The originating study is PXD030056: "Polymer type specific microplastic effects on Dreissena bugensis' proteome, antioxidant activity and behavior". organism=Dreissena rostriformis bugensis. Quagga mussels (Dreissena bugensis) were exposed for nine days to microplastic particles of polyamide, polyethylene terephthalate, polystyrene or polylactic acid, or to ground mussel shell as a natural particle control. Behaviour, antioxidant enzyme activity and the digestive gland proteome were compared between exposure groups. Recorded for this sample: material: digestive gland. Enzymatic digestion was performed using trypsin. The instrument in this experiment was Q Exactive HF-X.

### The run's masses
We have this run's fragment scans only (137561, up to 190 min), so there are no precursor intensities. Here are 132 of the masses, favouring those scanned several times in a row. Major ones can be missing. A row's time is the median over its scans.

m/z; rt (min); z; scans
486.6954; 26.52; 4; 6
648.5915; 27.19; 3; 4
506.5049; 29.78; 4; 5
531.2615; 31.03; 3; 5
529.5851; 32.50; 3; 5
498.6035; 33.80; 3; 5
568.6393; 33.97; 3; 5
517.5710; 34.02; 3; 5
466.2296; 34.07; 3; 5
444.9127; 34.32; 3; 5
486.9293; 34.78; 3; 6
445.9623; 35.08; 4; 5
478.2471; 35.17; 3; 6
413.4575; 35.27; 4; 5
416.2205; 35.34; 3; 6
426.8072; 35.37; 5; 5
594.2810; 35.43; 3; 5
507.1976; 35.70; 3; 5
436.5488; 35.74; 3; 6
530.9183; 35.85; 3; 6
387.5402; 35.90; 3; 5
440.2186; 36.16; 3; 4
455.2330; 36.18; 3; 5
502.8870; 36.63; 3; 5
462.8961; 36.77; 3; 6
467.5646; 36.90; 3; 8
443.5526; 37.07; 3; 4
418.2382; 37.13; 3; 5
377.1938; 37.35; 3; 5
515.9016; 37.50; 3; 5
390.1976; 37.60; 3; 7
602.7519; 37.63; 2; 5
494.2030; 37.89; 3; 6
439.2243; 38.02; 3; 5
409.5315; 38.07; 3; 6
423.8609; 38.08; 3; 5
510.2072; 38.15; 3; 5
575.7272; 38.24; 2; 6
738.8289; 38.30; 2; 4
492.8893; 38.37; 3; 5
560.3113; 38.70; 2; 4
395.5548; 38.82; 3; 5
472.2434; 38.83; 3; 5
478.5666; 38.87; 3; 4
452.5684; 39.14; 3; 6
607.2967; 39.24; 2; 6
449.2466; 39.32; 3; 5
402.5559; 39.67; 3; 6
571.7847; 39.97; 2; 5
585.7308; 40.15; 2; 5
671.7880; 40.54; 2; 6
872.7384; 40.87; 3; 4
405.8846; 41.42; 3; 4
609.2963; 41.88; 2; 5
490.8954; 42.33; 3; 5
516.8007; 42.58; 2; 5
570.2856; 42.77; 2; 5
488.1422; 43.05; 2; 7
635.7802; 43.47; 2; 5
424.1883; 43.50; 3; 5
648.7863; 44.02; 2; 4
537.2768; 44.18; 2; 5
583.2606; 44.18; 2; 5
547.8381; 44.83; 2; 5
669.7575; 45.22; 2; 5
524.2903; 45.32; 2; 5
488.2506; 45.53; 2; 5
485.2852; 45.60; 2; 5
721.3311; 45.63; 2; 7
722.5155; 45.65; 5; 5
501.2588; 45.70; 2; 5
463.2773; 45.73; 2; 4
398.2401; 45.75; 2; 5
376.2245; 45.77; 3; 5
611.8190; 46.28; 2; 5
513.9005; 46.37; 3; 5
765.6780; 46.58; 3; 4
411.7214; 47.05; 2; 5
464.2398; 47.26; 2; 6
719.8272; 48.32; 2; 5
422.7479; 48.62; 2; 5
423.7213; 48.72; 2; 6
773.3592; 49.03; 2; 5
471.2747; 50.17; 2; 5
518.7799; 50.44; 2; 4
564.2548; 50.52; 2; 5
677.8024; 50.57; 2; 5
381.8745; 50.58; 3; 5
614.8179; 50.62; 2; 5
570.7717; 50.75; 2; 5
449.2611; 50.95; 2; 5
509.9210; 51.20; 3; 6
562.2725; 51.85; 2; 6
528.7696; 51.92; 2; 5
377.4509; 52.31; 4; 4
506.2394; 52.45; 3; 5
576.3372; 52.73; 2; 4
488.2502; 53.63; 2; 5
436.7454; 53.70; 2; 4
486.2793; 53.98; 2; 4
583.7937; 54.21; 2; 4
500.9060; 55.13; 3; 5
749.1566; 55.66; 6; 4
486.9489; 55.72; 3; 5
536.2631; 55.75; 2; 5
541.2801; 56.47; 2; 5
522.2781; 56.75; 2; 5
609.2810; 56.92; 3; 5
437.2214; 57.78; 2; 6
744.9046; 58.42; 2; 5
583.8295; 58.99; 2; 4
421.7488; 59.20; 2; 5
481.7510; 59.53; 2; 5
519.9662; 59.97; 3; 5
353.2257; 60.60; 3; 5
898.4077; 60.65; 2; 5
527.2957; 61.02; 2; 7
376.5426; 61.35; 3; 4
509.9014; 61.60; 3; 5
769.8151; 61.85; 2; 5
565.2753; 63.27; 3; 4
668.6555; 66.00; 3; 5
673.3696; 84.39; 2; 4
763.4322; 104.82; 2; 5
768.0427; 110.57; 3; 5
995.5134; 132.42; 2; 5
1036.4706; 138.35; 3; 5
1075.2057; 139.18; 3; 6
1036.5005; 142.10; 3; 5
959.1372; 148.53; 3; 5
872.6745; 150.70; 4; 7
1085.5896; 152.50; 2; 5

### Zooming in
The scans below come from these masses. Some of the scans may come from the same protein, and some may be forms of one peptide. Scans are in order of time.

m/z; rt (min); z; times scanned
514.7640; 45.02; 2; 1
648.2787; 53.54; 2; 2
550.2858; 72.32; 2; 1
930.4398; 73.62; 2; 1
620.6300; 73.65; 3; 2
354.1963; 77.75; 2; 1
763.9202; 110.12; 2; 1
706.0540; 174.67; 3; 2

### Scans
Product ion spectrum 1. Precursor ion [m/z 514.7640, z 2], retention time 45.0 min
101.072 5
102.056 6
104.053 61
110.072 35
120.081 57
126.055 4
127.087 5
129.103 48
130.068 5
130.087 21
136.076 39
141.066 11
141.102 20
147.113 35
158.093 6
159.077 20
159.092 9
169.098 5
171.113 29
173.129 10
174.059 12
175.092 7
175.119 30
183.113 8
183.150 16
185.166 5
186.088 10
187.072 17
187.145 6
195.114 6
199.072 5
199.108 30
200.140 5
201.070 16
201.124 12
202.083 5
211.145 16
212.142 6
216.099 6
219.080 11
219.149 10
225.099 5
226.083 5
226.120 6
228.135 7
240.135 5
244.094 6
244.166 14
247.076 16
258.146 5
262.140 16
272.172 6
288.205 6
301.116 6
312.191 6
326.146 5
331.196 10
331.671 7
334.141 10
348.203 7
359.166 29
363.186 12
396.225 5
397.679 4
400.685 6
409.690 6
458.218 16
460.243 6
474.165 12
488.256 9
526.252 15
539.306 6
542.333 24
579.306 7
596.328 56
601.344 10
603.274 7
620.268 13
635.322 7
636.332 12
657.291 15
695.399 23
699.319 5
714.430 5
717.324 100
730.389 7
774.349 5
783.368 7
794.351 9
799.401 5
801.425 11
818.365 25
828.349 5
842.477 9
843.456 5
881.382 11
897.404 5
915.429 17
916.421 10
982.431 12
Likeliest peptide: ADFVGNHIR
Assignment confidence: confident, 99%
From: Dehydrogenase/reductase SDR family member 6 (DPMN_040929, A0A9D4CWX6, Dreissena polymorpha)
Fragment annotation: 110.072 [Imm-H], 120.081 [Imm-F], 158.093 [y1-NH3], 159.077 [a2], 175.119 [y1], 187.072 [b2], 288.205 [y2], 334.141 [b3], 348.203 [y6²⁺], 539.306 [y4], 579.306 [y5-NH3], 596.328 [y5], 695.399 [y6]

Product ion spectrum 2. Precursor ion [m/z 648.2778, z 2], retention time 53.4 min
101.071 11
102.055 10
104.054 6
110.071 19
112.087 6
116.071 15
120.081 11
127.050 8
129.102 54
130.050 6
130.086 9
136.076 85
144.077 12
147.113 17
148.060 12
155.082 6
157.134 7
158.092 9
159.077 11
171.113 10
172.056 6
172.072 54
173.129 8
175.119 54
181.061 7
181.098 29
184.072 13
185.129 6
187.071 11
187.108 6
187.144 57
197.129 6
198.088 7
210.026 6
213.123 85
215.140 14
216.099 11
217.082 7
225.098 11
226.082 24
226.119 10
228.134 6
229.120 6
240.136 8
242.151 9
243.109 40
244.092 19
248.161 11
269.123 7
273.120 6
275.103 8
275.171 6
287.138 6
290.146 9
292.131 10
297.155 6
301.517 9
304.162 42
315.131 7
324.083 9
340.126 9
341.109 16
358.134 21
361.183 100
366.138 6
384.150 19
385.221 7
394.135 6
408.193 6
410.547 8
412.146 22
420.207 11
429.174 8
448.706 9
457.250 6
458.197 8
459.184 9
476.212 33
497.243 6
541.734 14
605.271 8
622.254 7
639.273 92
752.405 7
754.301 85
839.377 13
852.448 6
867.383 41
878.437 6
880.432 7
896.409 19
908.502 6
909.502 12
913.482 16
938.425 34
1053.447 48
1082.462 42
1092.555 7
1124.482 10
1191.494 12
Likeliest peptide: QNGEVEDYGER
Assignment confidence: probable, 90%
Other contenders: QNGEVEYDGER [unlikely, 10%]
These differ by one swap of neighbours.
From: Uncharacterized protein (DPMN_071059, A0A9D3Z1V0, Dreissena polymorpha)
Fragment annotation for the leading candidate: 101.071 [a1], 102.055 [Imm-E], 112.087 [Imm-R-NH3], 136.076 [Imm-Y], 158.092 [y1-NH3], 175.119 [y1], 225.098 [b2-H2O], 226.082 [b2-NH3], 243.109 [b2], 287.138 [y2-NH3], 304.162 [y2], 361.183 [y3], 412.146 [b4-NH3], 429.174 [b4], 622.254 [y5-NH3], 639.273 [y5], 754.301 [b7-H2O], 867.383 [y7], 1053.447 [y9]

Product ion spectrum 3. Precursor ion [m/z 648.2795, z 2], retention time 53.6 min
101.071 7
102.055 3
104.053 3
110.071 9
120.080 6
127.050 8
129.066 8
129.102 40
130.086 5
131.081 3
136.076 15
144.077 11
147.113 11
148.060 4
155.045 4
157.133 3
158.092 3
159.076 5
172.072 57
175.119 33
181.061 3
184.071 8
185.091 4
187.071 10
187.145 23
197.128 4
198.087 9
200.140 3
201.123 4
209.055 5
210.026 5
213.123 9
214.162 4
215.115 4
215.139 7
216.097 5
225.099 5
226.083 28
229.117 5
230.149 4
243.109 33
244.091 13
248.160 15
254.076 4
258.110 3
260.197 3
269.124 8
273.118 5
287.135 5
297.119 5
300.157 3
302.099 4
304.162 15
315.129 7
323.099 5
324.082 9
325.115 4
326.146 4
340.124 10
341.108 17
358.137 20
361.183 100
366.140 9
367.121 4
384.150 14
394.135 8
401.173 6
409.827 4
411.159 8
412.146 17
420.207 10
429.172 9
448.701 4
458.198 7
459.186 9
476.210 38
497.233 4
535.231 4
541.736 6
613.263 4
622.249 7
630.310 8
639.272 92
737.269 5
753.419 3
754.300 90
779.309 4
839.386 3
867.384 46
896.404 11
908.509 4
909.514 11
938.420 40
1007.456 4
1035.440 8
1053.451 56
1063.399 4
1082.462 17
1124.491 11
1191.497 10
Same precursor as scan 2 and at about the same time. Shared peaks include that scan's b2, b4, y1, y2, y3, y5, y7 and y9.
Likeliest peptide: QNGEVEDYGER
Assignment confidence: probable, 85%
Other contenders: QNGEVEYDGER [unlikely, 15%]
These differ by one swap of neighbours.
From: Uncharacterized protein (DPMN_071059, A0A9D3Z1V0, Dreissena polymorpha)
Fragment annotation for the leading candidate: 101.071 [a1], 102.055 [Imm-E], 136.076 [Imm-Y], 144.077 [internal-NG-CO], 158.092 [y1-NH3], 159.076 [internal-GE-CO], 172.072 [internal-NG], 175.119 [y1], 187.071 [internal-GE], 201.123 [internal-EV-CO], 215.115 [a2], 225.099 [b2-H2O], 226.083 [b2-NH3], 229.117 [internal-EV], 243.109 [b2], 287.135 [y2-NH3], 304.162 [y2], 361.183 [y3], 411.159 [b4-H2O], 412.146 [b4-NH3], 429.172 [b4], 622.249 [y5-NH3], 639.272 [y5], 754.300 [b7-H2O], 867.384 [y7], 1035.440 [y9-H2O], 1053.451 [y9]

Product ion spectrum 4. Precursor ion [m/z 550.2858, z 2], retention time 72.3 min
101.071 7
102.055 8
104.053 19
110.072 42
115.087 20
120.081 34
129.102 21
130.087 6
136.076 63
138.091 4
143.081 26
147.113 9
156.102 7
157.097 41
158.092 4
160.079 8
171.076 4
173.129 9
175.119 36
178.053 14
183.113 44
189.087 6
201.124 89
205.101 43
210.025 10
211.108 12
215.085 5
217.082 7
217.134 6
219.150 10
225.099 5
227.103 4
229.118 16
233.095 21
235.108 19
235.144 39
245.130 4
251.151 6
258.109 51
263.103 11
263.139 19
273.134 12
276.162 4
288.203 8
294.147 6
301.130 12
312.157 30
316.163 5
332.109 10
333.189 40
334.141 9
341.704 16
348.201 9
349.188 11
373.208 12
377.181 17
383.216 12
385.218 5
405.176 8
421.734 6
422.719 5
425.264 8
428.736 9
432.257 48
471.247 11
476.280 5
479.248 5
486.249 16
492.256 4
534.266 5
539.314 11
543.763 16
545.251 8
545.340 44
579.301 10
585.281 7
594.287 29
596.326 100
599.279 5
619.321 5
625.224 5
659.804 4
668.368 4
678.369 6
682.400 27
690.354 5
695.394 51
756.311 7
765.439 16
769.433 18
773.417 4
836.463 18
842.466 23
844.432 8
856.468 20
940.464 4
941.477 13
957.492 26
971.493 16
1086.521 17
Against scan 1, this peptide measures about 71.04 Da heavier. Recurring here: that scan's y1, y2, y5, y6 and y6²⁺. Shifted by that mass: scan 1's b2 to 258.109 (b3 here), b3 to 405.176 (b4 here).
Likeliest peptide: AADFVGNHIR
Assignment confidence: confident, 99%
From: Dehydrogenase/reductase SDR family member 6 (DPMN_040929, A0A9D4CWX6, Dreissena polymorpha)
Fragment annotation: 110.072 [Imm-H], 115.087 [a2], 120.081 [Imm-F], 143.081 [b2], 158.092 [y1-NH3], 175.119 [y1], 258.109 [b3], 288.203 [y2], 334.141 [internal-ADF], 348.201 [y6²⁺], 377.181 [a4], 405.176 [b4], 421.734 [y7²⁺], 425.264 [y3], 479.248 [y8²⁺], 579.301 [y5-NH3], 596.326 [y5], 678.369 [y6-NH3], 695.394 [y6], 842.466 [y7], 940.464 [y8-NH3], 957.492 [y8]

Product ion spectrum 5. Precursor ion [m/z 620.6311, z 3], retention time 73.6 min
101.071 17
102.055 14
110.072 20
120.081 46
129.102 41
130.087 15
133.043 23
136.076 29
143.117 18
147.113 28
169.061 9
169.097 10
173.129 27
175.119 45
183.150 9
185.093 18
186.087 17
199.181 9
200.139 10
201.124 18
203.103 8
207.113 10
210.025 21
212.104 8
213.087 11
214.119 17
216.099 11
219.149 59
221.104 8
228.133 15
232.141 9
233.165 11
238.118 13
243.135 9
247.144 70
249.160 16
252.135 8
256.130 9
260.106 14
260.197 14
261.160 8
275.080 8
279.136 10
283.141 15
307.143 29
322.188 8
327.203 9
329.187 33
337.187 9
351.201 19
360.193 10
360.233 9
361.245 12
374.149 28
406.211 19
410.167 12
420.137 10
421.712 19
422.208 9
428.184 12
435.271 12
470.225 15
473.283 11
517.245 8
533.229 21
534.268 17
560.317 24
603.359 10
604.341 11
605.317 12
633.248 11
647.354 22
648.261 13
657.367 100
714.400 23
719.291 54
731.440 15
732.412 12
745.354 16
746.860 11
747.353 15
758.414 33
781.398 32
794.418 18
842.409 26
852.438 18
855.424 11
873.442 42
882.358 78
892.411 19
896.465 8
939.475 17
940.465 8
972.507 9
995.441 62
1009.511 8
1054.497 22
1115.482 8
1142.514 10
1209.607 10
Likeliest peptide: VNC(cam)VC(cam)PGTVDTPSLQGR
Assignment confidence: confident, 99%
From: Dehydrogenase/reductase SDR family member 6 (DPMN_040929, A0A9D4CWX6, Dreissena polymorpha)
Fragment annotation: 101.071 [Imm-Q], 133.043 [Imm-C(cam)], 175.119 [y1], 214.119 [b2], 232.141 [y2], 238.118 [internal-PGT-H2O], 256.130 [internal-PGT], 329.187 [y6²⁺], 374.149 [b3], 420.137 [internal-C(cam)VC(cam)], 470.225 [internal-PGTVD], 473.283 [y4], 560.317 [y5], 605.317 [y12-H2O²⁺], 633.248 [b5], 657.367 [y6], 758.414 [y7], 855.424 [y8-H2O], 873.442 [y8], 972.507 [y9]
Probable co-eluting peptide: VFLYADNEDR, charge 2, m/z 621.29; its peaks: 247.144 [b2], 533.229 [y4], 648.261 [y5], 719.291 [y6], 882.358 [y7], 995.441 [y8], 1142.514 [y9]

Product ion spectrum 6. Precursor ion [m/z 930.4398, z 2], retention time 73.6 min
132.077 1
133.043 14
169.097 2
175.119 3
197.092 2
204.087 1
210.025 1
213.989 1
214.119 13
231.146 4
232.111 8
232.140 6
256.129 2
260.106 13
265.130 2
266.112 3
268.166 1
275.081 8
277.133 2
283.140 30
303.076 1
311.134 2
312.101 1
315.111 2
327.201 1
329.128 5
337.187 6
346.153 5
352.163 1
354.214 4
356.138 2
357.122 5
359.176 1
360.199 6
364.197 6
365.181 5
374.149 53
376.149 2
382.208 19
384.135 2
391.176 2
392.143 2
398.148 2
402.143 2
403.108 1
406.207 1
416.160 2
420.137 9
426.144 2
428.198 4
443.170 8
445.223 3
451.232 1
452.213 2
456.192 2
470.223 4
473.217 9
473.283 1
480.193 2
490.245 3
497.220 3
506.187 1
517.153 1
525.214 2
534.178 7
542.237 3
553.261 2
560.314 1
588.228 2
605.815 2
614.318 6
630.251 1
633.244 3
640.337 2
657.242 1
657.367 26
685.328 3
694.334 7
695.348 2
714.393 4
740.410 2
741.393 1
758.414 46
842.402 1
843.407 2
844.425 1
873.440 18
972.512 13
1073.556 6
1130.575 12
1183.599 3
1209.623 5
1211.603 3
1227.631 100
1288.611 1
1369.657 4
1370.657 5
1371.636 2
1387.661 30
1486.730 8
Same neutral mass as scan 5, in a different charge state and at about the same time. Shared peaks include scan 5's y1, y2, y4, y5, y6, y7, y8 and y9.
Likeliest peptide: VNC(cam)VC(cam)PGTVDTPSLQGR
Assignment confidence: confident, 99%
From: Dehydrogenase/reductase SDR family member 6 (DPMN_040929, A0A9D4CWX6, Dreissena polymorpha)
Fragment annotation: 133.043 [Imm-C(cam)], 175.119 [y1], 197.092 [b2-NH3], 214.119 [b2], 232.111 [internal-C(cam)V-CO], 232.140 [y2], 256.129 [internal-PGT], 260.106 [internal-C(cam)V], 275.081 [internal-NC(cam)], 315.111 [internal-C(cam)PG], 346.153 [a3], 356.138 [b3-H2O], 357.122 [b3-NH3], 360.199 [y3], 374.149 [b3], 416.160 [internal-C(cam)PGT], 420.137 [internal-C(cam)VC(cam)], 445.223 [a4], 456.192 [b4-NH3], 470.223 [internal-PGTVD], 473.217 [b4], 473.283 [y4], 534.178 [internal-NC(cam)VC(cam)], 560.314 [y5], 614.318 [y12²⁺], 633.244 [b5], 640.337 [y6-NH3], 657.367 [y6], 685.328 [y13-H2O²⁺], 694.334 [y13²⁺], 740.410 [y7-H2O], 741.393 [y7-NH3], 758.414 [y7], 873.440 [y8], 972.512 [y9], 1073.556 [y10], 1130.575 [y11], 1209.623 [y12-H2O], 1227.631 [y12], 1369.657 [y13-H2O], 1370.657 [y13-H2O iso1], 1387.661 [y13], 1486.730 [y14]

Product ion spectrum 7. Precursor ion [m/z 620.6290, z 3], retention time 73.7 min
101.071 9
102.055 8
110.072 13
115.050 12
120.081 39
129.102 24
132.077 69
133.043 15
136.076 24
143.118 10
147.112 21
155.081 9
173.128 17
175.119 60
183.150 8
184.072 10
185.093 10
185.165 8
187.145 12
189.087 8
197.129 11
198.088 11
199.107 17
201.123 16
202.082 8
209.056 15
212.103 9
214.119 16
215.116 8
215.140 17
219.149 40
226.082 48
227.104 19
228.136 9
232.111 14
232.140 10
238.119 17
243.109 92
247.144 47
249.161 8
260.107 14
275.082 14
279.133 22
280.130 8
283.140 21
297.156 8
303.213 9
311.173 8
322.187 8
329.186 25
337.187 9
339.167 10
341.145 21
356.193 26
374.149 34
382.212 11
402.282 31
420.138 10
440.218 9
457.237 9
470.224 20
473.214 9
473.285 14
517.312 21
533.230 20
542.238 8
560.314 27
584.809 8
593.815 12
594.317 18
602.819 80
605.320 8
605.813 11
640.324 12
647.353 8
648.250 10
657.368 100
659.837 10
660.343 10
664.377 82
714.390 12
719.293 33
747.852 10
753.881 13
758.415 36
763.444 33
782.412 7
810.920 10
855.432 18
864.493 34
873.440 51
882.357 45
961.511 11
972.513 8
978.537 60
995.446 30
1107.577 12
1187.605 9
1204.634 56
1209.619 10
The same neutral mass as scan 6, in a different charge state and at about the same time. The peaks in common include scan 6's y1, y2, y4, y5, y6, y7, y8 and y9.
Likeliest peptide: VNC(cam)VC(cam)PGTVDTPSLQGR
Assignment confidence: confident, 99%
From: Dehydrogenase/reductase SDR family member 6 (DPMN_040929, A0A9D4CWX6, Dreissena polymorpha)
Fragment annotation: 101.071 [Imm-Q], 133.043 [Imm-C(cam)], 175.119 [y1], 214.119 [b2], 215.116 [y2-NH3], 232.140 [y2], 329.186 [y6²⁺], 374.149 [b3], 420.138 [internal-C(cam)VC(cam)], 470.224 [internal-PGTVD], 473.214 [b4], 473.285 [y4], 560.314 [y5], 605.320 [y12-H2O²⁺], 605.813 [y12-NH3²⁺], 657.368 [y6], 758.415 [y7], 855.432 [y8-H2O], 873.440 [y8], 972.513 [y9], 1209.619 [y12-H2O]
Probable co-eluting peptide: VFLYADNEDR, charge 2, m/z 621.29; its peaks: 247.144 [b2], 533.230 [y4], 719.293 [y6], 882.357 [y7], 995.446 [y8]

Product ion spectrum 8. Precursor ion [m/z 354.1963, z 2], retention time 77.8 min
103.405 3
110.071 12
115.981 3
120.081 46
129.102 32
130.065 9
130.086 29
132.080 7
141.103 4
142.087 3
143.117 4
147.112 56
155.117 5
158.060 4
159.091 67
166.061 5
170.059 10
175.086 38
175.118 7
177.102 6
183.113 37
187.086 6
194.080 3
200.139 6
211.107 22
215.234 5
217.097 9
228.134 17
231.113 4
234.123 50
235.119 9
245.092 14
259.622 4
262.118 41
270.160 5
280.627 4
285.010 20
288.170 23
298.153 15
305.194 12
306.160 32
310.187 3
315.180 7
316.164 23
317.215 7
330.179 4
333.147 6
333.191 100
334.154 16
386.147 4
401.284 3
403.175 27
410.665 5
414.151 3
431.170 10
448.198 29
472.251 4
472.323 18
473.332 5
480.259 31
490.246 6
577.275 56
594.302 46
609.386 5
Likeliest peptide: none found

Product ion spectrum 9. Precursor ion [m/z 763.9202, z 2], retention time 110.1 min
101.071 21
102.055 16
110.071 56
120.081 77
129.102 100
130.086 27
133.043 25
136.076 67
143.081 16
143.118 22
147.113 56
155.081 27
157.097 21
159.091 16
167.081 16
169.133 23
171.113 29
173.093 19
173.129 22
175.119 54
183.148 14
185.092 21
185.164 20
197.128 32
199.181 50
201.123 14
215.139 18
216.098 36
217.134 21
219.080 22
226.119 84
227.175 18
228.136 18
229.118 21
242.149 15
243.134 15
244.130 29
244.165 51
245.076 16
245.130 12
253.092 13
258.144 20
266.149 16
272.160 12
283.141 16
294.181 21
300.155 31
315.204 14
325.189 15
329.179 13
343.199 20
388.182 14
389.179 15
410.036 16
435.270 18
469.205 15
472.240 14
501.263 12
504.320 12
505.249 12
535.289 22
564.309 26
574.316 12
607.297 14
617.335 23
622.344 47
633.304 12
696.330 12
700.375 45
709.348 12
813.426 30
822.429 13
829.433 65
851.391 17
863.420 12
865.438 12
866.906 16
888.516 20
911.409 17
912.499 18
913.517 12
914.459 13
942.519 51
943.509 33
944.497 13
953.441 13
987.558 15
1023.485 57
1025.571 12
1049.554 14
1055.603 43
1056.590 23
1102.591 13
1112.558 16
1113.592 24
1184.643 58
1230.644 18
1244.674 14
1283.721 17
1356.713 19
Likeliest peptide: ATAVELLQHEFIR
Assignment confidence: confident, 99%
From: non-specific serine/threonine protein kinase (DPMN_155903, A0A9D4FTF0, Dreissena polymorpha)
Fragment annotation: 101.071 [Imm-Q], 102.055 [Imm-E], 110.071 [Imm-H], 120.081 [Imm-F], 155.081 [b2-H2O], 173.093 [b2], 175.119 [y1], 226.119 [b3-H2O], 244.130 [b3], 272.160 [internal-TAV], 300.155 [internal-AVE], 315.204 [a4], 325.189 [b4-H2O], 343.199 [b4], 435.270 [y3], 472.240 [b5], 829.433 [y6], 942.519 [y7], 1055.603 [y8], 1184.643 [y9], 1283.721 [y10]

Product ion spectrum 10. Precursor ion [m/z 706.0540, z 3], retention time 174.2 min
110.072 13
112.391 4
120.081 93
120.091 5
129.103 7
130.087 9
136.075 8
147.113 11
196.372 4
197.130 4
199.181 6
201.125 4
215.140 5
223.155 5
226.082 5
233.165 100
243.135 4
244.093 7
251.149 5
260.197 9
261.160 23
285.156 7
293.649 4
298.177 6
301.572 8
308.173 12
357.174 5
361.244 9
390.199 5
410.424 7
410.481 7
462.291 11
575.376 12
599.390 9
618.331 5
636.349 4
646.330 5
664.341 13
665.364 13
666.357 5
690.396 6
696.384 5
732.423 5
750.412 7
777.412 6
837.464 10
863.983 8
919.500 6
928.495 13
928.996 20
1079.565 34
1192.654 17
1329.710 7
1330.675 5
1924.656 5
Likeliest peptide: unassigned

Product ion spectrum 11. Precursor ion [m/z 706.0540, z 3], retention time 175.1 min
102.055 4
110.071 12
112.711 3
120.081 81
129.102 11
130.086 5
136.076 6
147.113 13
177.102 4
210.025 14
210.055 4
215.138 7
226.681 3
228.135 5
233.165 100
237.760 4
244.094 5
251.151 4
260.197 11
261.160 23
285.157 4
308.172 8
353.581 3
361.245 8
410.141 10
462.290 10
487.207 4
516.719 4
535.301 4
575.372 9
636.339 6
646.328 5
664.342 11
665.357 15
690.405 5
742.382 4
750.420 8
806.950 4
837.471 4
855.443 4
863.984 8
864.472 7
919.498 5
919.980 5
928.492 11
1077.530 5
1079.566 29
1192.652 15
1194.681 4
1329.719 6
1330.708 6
Likeliest peptide: no confident match

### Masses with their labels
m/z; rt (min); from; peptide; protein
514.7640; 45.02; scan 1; ADFVGNHIR; Dehydrogenase/reductase SDR family member 6 (A0A9D4CWX6)
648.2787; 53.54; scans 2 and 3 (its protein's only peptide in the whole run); QNGEVEDYGER; Uncharacterized protein (A0A9D3Z1V0) (rests on one peptide)
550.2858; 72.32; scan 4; AADFVGNHIR; Dehydrogenase/reductase SDR family member 6 (A0A9D4CWX6)
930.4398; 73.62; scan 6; VNC(cam)VC(cam)PGTVDTPSLQGR; Dehydrogenase/reductase SDR family member 6 (A0A9D4CWX6)
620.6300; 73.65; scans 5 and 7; VNC(cam)VC(cam)PGTVDTPSLQGR; Dehydrogenase/reductase SDR family member 6 (A0A9D4CWX6)
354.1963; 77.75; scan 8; not assigned; -
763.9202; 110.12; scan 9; ATAVELLQHEFIR; non-specific serine/threonine protein kinase (A0A9D4FTF0)
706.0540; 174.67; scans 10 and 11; not assigned; -

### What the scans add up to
- Scans 1, 4, 5, 6 and 7: 3 peptides of Dehydrogenase/reductase SDR family member 6 (DPMN_040929, A0A9D4CWX6, Dreissena polymorpha). These scans cover residues 161-187 of its 244 residues.